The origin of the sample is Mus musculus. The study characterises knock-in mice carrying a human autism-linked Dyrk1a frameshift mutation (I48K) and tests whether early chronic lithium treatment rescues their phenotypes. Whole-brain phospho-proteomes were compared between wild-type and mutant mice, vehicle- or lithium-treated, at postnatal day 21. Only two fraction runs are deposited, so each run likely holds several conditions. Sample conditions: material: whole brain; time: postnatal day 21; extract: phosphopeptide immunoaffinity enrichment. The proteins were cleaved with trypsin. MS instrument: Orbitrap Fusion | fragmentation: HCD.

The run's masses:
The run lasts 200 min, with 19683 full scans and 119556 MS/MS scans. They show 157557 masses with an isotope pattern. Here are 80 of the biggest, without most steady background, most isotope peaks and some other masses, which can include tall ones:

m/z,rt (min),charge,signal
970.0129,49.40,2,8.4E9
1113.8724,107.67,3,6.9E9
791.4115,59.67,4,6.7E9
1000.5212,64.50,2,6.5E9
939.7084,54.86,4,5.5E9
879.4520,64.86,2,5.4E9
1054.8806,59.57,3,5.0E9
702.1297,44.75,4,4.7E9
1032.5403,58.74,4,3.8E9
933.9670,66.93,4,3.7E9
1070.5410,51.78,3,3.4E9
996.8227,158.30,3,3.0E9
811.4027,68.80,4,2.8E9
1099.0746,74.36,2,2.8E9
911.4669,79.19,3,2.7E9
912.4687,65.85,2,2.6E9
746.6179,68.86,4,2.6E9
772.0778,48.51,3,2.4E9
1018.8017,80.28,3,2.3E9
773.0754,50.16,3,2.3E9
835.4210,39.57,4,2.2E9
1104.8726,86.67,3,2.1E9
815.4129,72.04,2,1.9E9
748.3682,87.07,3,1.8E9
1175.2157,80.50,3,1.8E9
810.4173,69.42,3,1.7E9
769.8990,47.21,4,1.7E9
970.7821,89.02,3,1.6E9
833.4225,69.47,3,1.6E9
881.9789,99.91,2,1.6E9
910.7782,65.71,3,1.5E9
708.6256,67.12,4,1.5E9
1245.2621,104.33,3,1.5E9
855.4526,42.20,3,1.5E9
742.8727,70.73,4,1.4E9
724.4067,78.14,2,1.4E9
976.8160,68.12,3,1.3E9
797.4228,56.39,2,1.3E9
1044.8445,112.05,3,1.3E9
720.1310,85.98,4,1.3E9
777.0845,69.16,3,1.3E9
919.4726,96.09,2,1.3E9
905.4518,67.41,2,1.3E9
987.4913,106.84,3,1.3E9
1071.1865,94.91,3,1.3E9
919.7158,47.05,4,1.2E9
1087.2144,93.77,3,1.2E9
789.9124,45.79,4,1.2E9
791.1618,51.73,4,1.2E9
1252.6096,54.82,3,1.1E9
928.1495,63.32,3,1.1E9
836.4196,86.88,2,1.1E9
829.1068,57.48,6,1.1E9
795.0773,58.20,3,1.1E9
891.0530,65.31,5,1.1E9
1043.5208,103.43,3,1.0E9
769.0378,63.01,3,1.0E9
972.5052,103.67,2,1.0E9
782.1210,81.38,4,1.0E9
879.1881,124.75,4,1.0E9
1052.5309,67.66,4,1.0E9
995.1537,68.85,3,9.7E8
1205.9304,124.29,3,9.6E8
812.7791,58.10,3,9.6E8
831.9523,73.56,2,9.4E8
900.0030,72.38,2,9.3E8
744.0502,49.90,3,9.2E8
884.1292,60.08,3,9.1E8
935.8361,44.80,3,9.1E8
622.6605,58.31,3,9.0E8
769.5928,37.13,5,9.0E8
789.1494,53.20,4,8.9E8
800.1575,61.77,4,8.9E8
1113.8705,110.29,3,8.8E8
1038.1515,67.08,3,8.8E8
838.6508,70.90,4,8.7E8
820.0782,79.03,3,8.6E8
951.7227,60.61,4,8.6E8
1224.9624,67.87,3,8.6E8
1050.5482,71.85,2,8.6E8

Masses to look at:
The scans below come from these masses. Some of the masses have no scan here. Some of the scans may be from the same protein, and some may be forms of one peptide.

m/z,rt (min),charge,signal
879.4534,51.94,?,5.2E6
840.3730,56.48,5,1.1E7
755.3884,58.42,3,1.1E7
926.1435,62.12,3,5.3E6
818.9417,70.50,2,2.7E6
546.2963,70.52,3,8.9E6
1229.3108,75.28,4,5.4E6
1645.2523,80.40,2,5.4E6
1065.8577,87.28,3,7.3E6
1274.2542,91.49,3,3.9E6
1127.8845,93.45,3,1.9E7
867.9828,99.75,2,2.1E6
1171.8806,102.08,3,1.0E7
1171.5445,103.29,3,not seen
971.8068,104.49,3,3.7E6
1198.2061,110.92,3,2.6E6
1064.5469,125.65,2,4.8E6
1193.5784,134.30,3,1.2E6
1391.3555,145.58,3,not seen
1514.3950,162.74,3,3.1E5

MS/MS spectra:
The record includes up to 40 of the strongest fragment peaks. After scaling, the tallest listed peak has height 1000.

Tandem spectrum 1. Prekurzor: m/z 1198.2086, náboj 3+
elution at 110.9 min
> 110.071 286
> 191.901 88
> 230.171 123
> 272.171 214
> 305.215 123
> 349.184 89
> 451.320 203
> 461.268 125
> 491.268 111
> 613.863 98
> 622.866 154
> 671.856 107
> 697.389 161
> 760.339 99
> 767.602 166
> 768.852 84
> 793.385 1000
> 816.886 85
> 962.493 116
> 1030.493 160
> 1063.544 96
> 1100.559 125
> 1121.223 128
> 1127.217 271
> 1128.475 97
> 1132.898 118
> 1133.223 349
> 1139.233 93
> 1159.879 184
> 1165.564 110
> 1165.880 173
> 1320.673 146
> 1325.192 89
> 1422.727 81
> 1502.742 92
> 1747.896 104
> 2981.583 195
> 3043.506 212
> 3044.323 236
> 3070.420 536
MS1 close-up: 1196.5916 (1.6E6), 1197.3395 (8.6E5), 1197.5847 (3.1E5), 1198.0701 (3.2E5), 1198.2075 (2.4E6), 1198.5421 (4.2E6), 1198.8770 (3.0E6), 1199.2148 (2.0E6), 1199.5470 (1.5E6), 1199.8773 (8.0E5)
Candidate: [TMTpro]-SS[Phospho]FDSSTAENHSLSGS[Phospho]LTGSLTGSTLSSASPR (prob. 0.10); alternatively [TMTpro]-S[Phospho]SFDSSTAENHSLSGS[Phospho]LTGSLTGSTLSSASPR (prob. 0.05); alternatively [TMTpro]-S[Phospho]SFDSSTAENHSLSGSLT[Phospho]GSLTGSTLSSASPR (prob. 0.05); alternatively [TMTpro]-SS[Phospho]FDSSTAENHSLSGSLT[Phospho]GSLTGSTLSSASPR (prob. 0.05); alternatively something unlisted (prob. 0.75)
Peak identities, assuming the first:
110.071	Imm-H
272.171	y2
305.215	intact tag
461.268	b2-H3PO4
768.852	b12-H3PO4²⁺
962.493	y10
1063.544	y11
1128.475	b18-NH3²⁺
1165.564	precursor-H3PO4³⁺
1320.673	y14
1747.896	y19-H3PO4

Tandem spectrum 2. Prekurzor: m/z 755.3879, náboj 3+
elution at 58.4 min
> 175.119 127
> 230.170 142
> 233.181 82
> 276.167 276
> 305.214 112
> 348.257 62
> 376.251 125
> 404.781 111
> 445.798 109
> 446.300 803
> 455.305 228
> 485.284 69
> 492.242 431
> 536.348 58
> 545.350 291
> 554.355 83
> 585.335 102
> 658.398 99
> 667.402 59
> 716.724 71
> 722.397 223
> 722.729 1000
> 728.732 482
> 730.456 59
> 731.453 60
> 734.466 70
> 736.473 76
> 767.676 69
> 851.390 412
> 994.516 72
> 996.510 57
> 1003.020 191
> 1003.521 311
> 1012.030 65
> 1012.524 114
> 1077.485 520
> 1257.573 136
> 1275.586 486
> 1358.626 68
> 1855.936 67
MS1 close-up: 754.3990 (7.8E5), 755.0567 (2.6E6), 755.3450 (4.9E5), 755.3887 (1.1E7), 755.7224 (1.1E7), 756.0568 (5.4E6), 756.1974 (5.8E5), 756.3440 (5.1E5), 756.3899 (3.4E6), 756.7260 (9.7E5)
Candidate: [TMTpro]-AK[TMTpro]T[Phospho]PTPEPFDSETR (prob. 0.85); alternatively [TMTpro]-AK[TMTpro]TPT[Phospho]PEPFDSETR (prob. 0.10)
Peak identities, assuming the first:
175.119	y1
276.167	y2
305.214	intact tag
348.257	a1
376.251	b1
404.781	b2²⁺
446.300	b3-H3PO4²⁺
492.242	y4
545.350	b5-H3PO4²⁺
585.335	b5-H2O²⁺
658.398	b7-H3PO4²⁺
722.729	precursor-H3PO4³⁺
851.390	y7
1077.485	y9
1257.573	y11-H2O
1275.586	y11
1358.626	y12-H3PO4

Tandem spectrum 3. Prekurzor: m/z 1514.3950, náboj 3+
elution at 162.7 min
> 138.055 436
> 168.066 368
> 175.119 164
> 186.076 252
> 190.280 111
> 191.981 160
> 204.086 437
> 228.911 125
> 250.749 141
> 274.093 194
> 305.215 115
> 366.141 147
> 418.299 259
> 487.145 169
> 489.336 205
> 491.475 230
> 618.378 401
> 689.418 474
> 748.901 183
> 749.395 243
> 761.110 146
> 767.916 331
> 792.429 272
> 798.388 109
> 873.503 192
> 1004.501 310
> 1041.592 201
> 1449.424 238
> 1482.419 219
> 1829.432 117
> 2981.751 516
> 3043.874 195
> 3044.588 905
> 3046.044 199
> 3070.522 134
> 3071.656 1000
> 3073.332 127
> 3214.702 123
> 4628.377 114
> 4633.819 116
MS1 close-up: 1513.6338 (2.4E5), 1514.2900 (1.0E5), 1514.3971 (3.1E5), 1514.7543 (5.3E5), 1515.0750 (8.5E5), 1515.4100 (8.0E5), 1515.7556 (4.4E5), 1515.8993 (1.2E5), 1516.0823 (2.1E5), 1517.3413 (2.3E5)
Candidate: [TMTpro]-LAEAPSPAPTPS[Phospho]PTPLEDFGLQTSASPGRLS[Phospho]PDFVEELR (prob. 0.25); alternatively [TMTpro]-LAEAPSPAPTPSPTPLEDFGLQTSAS[Phospho]PGRLS[Phospho]PDFVEELR (prob. 0.20); alternatively [TMTpro]-LAEAPSPAPT[Phospho]PSPTPLEDFGLQTSASPGRLS[Phospho]PDFVEELR (prob. 0.15); alternatively [TMTpro]-LAEAPSPAPTPSPT[Phospho]PLEDFGLQTSASPGRLS[Phospho]PDFVEELR (prob. 0.10); alternatively something unlisted (prob. 0.30)
Peak identities, assuming the first:
175.119	y1
305.215	intact tag
418.299	b1
489.336	b2
618.378	b3
689.418	b4
748.901	y13-H3PO4²⁺
792.429	y6
873.503	b6
1004.501	y8
1041.592	b8

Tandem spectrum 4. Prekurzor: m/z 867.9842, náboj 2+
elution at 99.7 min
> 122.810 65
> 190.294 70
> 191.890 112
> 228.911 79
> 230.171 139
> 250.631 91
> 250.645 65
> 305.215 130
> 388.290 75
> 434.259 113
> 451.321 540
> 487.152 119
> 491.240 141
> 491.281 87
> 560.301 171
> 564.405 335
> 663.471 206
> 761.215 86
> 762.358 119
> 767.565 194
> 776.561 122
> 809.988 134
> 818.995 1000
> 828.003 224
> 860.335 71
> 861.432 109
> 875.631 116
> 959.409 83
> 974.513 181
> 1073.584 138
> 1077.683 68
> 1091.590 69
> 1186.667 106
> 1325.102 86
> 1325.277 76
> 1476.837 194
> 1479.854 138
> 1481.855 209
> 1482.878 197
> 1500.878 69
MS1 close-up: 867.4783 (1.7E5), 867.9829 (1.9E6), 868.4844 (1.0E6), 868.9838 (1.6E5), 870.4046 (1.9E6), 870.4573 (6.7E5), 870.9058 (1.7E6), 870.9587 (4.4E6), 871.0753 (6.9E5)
Candidate: [TMTpro]-EGS[Phospho]SDVLVIK[TMTpro] (prob. 0.98)
Peak identities:
305.215	intact tag
434.259	b1
451.321	y1
491.281	b2
560.301	b3-H3PO4
564.405	y2
663.471	y3
762.358	b5-H3PO4
776.561	y4
818.995	precursor-H3PO4²⁺
860.335	b5
861.432	b6-H3PO4
875.631	y5
959.409	b6
974.513	b7-H3PO4
1073.584	b8-H3PO4
1077.683	y7
1186.667	b9-H3PO4

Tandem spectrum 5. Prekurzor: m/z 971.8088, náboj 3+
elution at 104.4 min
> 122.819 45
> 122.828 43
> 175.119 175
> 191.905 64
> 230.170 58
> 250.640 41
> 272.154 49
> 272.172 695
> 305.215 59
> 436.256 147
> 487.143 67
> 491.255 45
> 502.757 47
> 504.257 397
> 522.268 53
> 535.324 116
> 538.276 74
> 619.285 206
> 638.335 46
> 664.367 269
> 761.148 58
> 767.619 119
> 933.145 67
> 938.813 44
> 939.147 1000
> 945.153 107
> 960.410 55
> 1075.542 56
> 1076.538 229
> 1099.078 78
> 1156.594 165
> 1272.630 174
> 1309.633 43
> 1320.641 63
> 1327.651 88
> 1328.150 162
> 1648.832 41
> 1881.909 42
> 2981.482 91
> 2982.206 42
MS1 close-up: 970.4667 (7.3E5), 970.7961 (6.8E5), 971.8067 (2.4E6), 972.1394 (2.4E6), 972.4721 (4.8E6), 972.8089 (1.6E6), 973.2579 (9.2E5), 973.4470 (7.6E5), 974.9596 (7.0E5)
Candidate: [TMTpro]-MVEPENAVTITPLRPEDDYS[Phospho]PR (prob. 0.90)
Peak identities:
175.119	y1
272.172	y2
305.215	intact tag
436.256	b1
504.257	y4-H3PO4
535.324	b2
619.285	y5-H3PO4
664.367	b3
939.147	precursor-H3PO4³⁺
960.410	y8-H3PO4
1075.542	b7
1076.538	y19-H3PO4²⁺
1099.078	b17²⁺
1156.594	b18²⁺
1272.630	b20-H3PO4²⁺

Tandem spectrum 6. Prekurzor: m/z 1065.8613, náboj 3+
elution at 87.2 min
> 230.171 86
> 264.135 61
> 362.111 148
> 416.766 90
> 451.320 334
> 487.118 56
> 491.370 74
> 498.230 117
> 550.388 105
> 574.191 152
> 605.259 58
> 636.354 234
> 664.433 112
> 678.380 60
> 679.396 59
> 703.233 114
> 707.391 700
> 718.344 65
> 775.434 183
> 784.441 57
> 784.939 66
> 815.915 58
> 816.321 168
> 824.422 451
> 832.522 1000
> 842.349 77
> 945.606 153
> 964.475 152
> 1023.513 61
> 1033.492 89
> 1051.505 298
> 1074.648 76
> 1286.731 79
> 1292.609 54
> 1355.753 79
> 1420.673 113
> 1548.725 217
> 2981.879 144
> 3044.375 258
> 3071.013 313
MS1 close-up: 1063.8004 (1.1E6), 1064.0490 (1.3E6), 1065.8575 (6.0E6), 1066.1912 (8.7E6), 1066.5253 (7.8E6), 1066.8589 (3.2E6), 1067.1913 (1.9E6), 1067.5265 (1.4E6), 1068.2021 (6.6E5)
Candidate: [TMTpro]-TTEAPC[Carbamidomethyl]SPGSQQPPS[Phospho]PDELPANVK[TMTpro] (prob. 0.99)
Peak identities:
362.111	int PPS[Phospho]
416.766	y5²⁺
451.320	y1
498.230	int PGSQQ
550.388	y2
574.191	int PPS[Phospho]PD
636.354	b3
664.433	y3
678.380	y10-H3PO4²⁺
679.396	a4
703.233	int PPS[Phospho]PDE
707.391	b4
775.434	y12-H3PO4²⁺
815.915	y12-NH3²⁺
824.422	y12²⁺
832.522	y5
945.606	y6
964.475	b6
1023.513	a7
1033.492	b7-H2O
1051.505	b7
1074.648	y7
1286.731	y9
1292.609	b10
1355.753	y10-H3PO4
1420.673	b11
1548.725	b12

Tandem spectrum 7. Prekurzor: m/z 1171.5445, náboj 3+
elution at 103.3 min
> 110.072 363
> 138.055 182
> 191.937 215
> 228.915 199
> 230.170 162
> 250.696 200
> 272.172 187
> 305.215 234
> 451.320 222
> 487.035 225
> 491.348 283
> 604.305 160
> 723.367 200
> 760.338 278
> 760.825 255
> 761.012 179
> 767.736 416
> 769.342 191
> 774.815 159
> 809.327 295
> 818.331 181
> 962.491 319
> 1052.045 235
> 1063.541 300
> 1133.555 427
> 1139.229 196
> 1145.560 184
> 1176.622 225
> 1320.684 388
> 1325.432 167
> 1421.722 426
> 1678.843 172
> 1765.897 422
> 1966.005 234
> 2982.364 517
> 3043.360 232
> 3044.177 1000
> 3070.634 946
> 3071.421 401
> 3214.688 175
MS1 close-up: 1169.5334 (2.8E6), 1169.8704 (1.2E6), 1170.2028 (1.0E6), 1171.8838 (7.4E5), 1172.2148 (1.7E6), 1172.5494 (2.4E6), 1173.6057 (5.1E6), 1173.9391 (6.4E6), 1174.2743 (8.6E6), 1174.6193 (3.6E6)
Candidate: [TMTpro]-S[Phospho]SFDSSTAENHSLSGSLTGSLTGSTLSSASPR (prob. 0.70); alternatively [TMTpro]-SS[Phospho]FDSSTAENHSLSGSLTGSLTGSTLSSASPR (prob. 0.20); alternatively something unlisted (prob. 0.10)
Peak identities, assuming the first:
110.072	Imm-H
272.172	y2
305.215	intact tag
604.305	y6
723.367	b4-H3PO4
809.327	b12-NH3²⁺
962.491	y10
1052.045	y22²⁺
1063.541	y11
1176.622	y12
1320.684	y14
1421.722	y15
1678.843	y18
1765.897	y19
1966.005	y21

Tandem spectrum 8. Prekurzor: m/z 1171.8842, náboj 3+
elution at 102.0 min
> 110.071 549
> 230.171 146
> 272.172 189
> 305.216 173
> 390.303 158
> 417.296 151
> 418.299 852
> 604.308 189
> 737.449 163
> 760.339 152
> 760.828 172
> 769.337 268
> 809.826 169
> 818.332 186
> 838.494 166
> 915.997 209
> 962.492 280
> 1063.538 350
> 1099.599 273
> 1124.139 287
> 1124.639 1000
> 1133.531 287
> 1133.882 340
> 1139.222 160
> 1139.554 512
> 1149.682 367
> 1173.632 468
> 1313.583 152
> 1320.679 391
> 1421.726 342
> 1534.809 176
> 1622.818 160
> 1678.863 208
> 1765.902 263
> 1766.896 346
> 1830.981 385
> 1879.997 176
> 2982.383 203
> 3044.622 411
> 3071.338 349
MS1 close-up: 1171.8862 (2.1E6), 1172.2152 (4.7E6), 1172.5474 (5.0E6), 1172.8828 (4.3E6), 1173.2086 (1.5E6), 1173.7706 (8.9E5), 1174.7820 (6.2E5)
Candidate: [TMTpro]-SS[Phospho]FDSSTAEN[Deamidated]HSLSGSLTGSLTGSTLSSASPR (prob. 0.90)
Peak identities:
110.071	Imm-H
272.172	y2
305.216	intact tag
604.308	y6
769.337	b12-H3PO4²⁺
818.332	b12²⁺
962.492	y10
1063.538	y11
1139.222	precursor-H3PO4³⁺
1139.554	precursor-H3PO4³⁺ isotope
1313.583	b10-H3PO4
1320.679	y14
1421.726	y15
1534.809	y16
1678.863	y18
1765.902	y19
1766.896	y19 isotope

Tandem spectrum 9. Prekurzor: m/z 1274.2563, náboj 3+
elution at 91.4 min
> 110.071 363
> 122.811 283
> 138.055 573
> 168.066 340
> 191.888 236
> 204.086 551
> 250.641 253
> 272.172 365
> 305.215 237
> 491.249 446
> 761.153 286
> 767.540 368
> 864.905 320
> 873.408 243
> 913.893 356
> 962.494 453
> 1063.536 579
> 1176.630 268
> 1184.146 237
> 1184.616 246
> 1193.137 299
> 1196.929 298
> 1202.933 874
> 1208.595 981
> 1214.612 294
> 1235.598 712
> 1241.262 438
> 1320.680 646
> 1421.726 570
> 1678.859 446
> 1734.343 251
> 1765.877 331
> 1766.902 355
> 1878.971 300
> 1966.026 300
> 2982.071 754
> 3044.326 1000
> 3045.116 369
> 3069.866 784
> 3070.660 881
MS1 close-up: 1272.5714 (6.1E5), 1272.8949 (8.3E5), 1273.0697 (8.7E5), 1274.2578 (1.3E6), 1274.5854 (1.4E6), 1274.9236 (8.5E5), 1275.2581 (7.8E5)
Candidate: [TMTpro]-ARS[Phospho]S[Phospho]FDSSTAENHSLSGSLTGSLTGSTLSSASPR via the M+1 peak (prob. 0.10); alternatively [TMTpro]-ARS[Phospho]SFDS[Phospho]STAENHSLSGSLTGSLTGSTLSSASPR via the M+1 peak (prob. 0.10); alternatively [TMTpro]-ARSSFDS[Phospho]S[Phospho]TAENHSLSGSLTGSLTGSTLSSASPR via the M+1 peak (prob. 0.10); alternatively [TMTpro]-ARSS[Phospho]FDS[Phospho]STAENHSLSGSLTGSLTGSTLSSASPR via the M+1 peak (prob. 0.10); alternatively something unlisted (prob. 0.60)
Peak identities, assuming the first:
110.071	Imm-H
272.172	y2
305.215	intact tag
962.494	y10
1063.536	y11
1176.630	y12
1241.262	precursor-H3PO4³⁺
1320.680	y14
1421.726	y15
1678.859	y18
1765.877	y19
1878.971	y20
1966.026	y21

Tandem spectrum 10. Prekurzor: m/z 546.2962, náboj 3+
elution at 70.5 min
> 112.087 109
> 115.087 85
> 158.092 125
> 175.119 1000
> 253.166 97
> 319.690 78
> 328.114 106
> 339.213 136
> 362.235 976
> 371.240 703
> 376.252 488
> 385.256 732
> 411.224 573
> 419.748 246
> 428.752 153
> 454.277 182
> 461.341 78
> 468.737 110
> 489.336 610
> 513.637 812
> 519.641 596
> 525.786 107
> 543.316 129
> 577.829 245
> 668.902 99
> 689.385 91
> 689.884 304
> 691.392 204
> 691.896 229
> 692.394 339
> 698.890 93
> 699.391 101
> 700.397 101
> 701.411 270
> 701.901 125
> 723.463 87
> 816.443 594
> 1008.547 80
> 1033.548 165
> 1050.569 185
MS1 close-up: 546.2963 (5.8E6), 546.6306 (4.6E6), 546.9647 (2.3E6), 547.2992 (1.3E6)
Candidate: [TMTpro]-ALPDDLRS[Phospho]PIR (prob. 0.99)
Peak identities:
112.087	Imm-R-NH3
158.092	y1-NH3
175.119	y1
328.114	int PDD
362.235	y6-H3PO4²⁺
376.252	b1
385.256	y3
411.224	y6²⁺
419.748	y7-H3PO4²⁺
454.277	y4-H3PO4
461.341	a2
468.737	y7²⁺
489.336	b2
513.637	precursor-H3PO4³⁺
525.786	y9-H3PO4²⁺
543.316	b7²⁺
577.829	b8-H3PO4²⁺
701.411	b4
723.463	y6-H3PO4
816.443	b5
1050.569	y9-H3PO4

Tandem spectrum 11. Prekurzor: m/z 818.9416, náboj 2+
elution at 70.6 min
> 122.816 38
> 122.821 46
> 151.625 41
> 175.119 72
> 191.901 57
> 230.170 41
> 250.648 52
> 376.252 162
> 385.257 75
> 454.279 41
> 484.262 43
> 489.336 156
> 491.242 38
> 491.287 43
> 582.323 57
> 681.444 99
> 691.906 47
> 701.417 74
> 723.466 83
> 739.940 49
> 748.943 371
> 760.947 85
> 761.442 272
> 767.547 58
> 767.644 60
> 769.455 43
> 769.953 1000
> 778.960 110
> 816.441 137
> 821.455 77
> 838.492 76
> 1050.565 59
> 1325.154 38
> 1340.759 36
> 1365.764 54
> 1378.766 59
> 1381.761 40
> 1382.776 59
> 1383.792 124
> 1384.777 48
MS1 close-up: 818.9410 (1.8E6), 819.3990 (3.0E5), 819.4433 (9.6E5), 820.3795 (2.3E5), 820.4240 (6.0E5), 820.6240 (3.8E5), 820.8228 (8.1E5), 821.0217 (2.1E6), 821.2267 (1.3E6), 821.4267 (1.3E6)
Same neutral mass as scan 10, at another charge and at about the same time. Recurring here: that scan's b1, b2, b4, b5, y1 and y3.
Candidate: [TMTpro]-ALPDDLRS[Phospho]PIR (prob. 0.99)
Peak identities:
175.119	y1
376.252	b1
385.257	y3
454.279	y4-H3PO4
489.336	b2
701.417	b4
723.466	y6-H3PO4
769.953	precursor-H3PO4²⁺
816.441	b5
838.492	y7-H3PO4
1050.565	y9-H3PO4

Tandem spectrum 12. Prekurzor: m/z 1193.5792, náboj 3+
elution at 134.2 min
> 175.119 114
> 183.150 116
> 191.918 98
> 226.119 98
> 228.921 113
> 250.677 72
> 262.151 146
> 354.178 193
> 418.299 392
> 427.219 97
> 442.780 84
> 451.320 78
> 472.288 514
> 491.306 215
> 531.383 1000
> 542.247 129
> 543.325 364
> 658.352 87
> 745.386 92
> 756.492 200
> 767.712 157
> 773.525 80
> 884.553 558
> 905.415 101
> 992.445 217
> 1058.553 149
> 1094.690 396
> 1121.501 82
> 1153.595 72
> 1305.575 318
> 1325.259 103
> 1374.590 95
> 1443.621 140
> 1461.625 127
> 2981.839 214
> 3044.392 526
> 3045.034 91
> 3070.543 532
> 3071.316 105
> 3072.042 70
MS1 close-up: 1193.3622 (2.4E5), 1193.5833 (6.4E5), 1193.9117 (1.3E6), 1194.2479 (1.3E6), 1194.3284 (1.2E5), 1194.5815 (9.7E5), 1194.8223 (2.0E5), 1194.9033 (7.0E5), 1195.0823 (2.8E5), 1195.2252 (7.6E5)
Candidate: [TMTpro]-LLPQQPLPSLEDAGQQSS[Phospho]PSESC[Carbamidomethyl]SDAPLSR (prob. 0.95)
Peak identities:
175.119	y1
226.119	int PQ
262.151	y2
354.178	int PQQ
418.299	b1
427.219	int PSLE
472.288	y4
531.383	b2
542.247	int PSLED
543.325	y5
658.352	y6
745.386	y7
756.492	b4
884.553	b5
905.415	y8
992.445	y9
1094.690	b7
1305.575	y12
1374.590	y13-H3PO4
1461.625	y14-H3PO4

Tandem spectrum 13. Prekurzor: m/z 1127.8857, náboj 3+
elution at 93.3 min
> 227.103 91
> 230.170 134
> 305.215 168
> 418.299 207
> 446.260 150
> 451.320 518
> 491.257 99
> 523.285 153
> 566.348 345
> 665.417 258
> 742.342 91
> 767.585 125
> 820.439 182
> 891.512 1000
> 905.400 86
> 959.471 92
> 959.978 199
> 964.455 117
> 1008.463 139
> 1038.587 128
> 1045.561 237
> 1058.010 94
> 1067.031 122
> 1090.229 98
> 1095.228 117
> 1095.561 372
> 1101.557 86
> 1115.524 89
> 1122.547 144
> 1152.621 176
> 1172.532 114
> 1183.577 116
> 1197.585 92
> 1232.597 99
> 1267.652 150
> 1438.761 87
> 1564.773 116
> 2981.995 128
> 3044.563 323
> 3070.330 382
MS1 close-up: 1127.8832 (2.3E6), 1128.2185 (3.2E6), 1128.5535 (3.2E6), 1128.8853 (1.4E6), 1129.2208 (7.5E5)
Candidate: [TMTpro]-ISAEDRS[Phospho]PENTSSSVAVDNFPEVDK[TMTpro] (prob. 0.99)
Peak identities:
227.103	int PE
305.215	intact tag
418.299	b1
446.260	y5²⁺
451.320	y1
523.285	b7-H3PO4²⁺
566.348	y2
665.417	y3
742.342	b10²⁺
820.439	b5
891.512	y5
959.471	b16-H3PO4²⁺
959.978	b16-H3PO4²⁺ isotope
1008.463	b16²⁺
1038.587	y6
1045.561	b7-H3PO4
1058.010	b17²⁺
1095.228	precursor-H3PO4³⁺
1095.561	precursor-H3PO4³⁺ isotope
1115.524	b18²⁺
1152.621	y7
1172.532	b19²⁺
1267.652	y8

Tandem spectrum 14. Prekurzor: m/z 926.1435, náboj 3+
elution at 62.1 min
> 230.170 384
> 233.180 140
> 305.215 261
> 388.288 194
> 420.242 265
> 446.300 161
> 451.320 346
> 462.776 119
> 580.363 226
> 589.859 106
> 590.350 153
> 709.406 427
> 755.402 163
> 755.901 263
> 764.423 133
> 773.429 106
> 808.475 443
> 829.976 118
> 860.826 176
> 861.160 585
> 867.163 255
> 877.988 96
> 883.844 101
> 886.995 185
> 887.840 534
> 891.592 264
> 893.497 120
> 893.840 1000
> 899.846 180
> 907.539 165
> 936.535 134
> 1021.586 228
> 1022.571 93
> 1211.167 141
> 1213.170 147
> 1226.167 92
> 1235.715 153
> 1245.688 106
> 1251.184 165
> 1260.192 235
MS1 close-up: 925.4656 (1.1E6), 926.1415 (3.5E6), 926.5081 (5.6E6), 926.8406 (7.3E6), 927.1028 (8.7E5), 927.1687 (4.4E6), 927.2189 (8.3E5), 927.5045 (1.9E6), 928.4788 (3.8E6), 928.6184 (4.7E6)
Candidate: [TMTpro]-AK[TMTpro]T[Phospho]PT[Phospho]PEPFDSETRK[TMTpro] (prob. 0.90)
Peak identities:
305.215	intact tag
446.300	b3-H3PO4²⁺
451.320	y1
462.776	y5²⁺
755.402	y10²⁺
755.901	y10²⁺ isotope
891.592	b3-H3PO4
893.497	precursor-H3PO4³⁺

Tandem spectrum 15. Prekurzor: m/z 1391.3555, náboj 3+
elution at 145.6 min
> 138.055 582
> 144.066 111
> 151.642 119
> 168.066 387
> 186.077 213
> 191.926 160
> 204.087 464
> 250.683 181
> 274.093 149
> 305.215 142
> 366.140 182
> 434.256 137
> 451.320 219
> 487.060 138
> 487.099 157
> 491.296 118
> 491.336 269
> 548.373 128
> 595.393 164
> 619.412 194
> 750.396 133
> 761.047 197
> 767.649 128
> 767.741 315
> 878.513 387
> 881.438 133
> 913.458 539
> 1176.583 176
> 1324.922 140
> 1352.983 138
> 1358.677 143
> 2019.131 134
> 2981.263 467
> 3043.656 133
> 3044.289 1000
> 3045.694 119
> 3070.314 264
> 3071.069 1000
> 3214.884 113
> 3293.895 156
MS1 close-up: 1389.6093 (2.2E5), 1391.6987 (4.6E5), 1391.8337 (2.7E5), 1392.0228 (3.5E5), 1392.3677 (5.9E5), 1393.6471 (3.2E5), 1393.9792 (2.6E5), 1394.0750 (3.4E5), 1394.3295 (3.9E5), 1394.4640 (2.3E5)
Candidate: [TMTpro]-ETGGTYPPS[Phospho]PPPHSS[Phospho]PTPAATVAATVSTAVPGEPLLPR (prob. 0.10); alternatively [TMTpro]-ETGGTYPPS[Phospho]PPPHSSPTPAATVAATVS[Phospho]TAVPGEPLLPR (prob. 0.10); alternatively [TMTpro]-ETGGTYPPS[Phospho]PPPHSSPT[Phospho]PAATVAATVSTAVPGEPLLPR (prob. 0.05); alternatively something unlisted (prob. 0.75)
Peak identities, assuming the first:
305.215	intact tag
434.256	b1
595.393	y5
750.396	b5
878.513	y8
913.458	b6
1176.583	b9-H3PO4

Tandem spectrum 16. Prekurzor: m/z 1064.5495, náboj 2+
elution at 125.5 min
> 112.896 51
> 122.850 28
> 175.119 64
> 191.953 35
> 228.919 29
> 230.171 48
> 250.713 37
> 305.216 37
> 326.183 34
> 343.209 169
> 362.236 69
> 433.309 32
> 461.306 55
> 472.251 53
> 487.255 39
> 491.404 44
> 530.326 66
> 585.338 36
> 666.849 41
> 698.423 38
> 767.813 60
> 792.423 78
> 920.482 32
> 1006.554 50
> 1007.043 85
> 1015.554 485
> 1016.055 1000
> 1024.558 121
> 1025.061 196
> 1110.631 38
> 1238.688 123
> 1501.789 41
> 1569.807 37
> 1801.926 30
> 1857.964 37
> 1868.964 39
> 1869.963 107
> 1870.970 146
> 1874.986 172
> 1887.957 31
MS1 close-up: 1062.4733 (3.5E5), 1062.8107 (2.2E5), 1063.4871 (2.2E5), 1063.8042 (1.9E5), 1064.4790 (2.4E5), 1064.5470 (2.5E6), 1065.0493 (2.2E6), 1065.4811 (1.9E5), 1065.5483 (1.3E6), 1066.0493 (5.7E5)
Candidate: [TMTpro]-GVS[Phospho]FDQANNLLIEPAR (prob. 0.99)
Peak identities:
175.119	y1
305.216	intact tag
326.183	y3-NH3
343.209	y3
362.236	b1
433.309	a2
461.306	b2
472.251	y4
530.326	b3-H3PO4
585.338	y5
698.423	y6
792.423	b5-H3PO4
920.482	b6-H3PO4
1015.554	precursor-H3PO4²⁺
1016.055	precursor-H3PO4²⁺ isotope
1110.631	y10
1238.688	y11
1569.807	y14-H3PO4

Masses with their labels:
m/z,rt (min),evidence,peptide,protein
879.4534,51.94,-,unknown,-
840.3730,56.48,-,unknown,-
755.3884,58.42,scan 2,[TMTpro]-AK[TMTpro]T[Phospho]PTPEPFDSETR (site uncertain),Nrbp2
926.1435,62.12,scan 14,[TMTpro]-AK[TMTpro]T[Phospho]PT[Phospho]PEPFDSETRK[TMTpro],Nrbp2
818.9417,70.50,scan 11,[TMTpro]-ALPDDLRS[Phospho]PIR,Nrbp2
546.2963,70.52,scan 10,[TMTpro]-ALPDDLRS[Phospho]PIR,Nrbp2
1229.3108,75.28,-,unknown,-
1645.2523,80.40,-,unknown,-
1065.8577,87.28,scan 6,[TMTpro]-TTEAPC[Carbamidomethyl]SPGSQQPPS[Phospho]PDELPANVK[TMTpro],Scrib
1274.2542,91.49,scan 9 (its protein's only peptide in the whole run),[TMTpro]-ARS[Phospho]S[Phospho]FDSSTAENHSLSGSLTGSLTGSTLSSASPR via the M+1 peak (only a guess),"Prkaa2, if the peptide is right (rests on one peptide)"
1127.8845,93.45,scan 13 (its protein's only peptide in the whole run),[TMTpro]-ISAEDRS[Phospho]PENTSSSVAVDNFPEVDK[TMTpro],Ccdc186 (rests on one peptide)
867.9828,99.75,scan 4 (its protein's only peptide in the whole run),[TMTpro]-EGS[Phospho]SDVLVIK[TMTpro],Cftr (rests on one peptide)
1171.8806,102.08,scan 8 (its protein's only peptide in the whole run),[TMTpro]-SS[Phospho]FDSSTAEN[Deamidated]HSLSGSLTGSLTGSTLSSASPR,Prkaa2 (rests on one peptide)
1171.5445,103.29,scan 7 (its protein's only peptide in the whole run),[TMTpro]-S[Phospho]SFDSSTAENHSLSGSLTGSLTGSTLSSASPR (site uncertain),Prkaa2 (rests on one peptide)
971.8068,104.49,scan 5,[TMTpro]-MVEPENAVTITPLRPEDDYS[Phospho]PR,Scrib (or a close relative)
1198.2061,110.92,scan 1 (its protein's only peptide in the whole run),[TMTpro]-SS[Phospho]FDSSTAENHSLSGS[Phospho]LTGSLTGSTLSSASPR (only a guess),"Prkaa2, if the peptide is right (rests on one peptide)"
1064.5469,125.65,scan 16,[TMTpro]-GVS[Phospho]FDQANNLLIEPAR,Scrib (or a close relative)
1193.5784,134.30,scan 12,[TMTpro]-LLPQQPLPSLEDAGQQSS[Phospho]PSESC[Carbamidomethyl]SDAPLSR,Scrib (or a close relative)
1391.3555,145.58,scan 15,[TMTpro]-ETGGTYPPS[Phospho]PPPHSS[Phospho]PTPAATVAATVSTAVPGEPLLPR (only a guess),"Scrib (or a close relative), if the peptide is right"
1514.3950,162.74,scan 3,[TMTpro]-LAEAPSPAPTPS[Phospho]PTPLEDFGLQTSASPGRLS[Phospho]PDFVEELR (only a guess),"Scrib (or a close relative), if the peptide is right"

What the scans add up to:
- Scans 2, 10, 11 and 14: 3 peptides of Nuclear receptor-binding protein 2 (Nrbp2, Q91V36). These scans cover residues 200-210 and 405-419 of its 499 residues.
- Scans 5, 6, 12 and 16: 4 peptides of Isoform 1 of Protein scribble homolog (Scrib, Q80U72-1). These scans cover residues 415-444, 692-707, 802-823 and 1278-1301 of its 1612 residues. 3 of the peptides could also come from a close relative. Scans 3 and 15 may belong here too.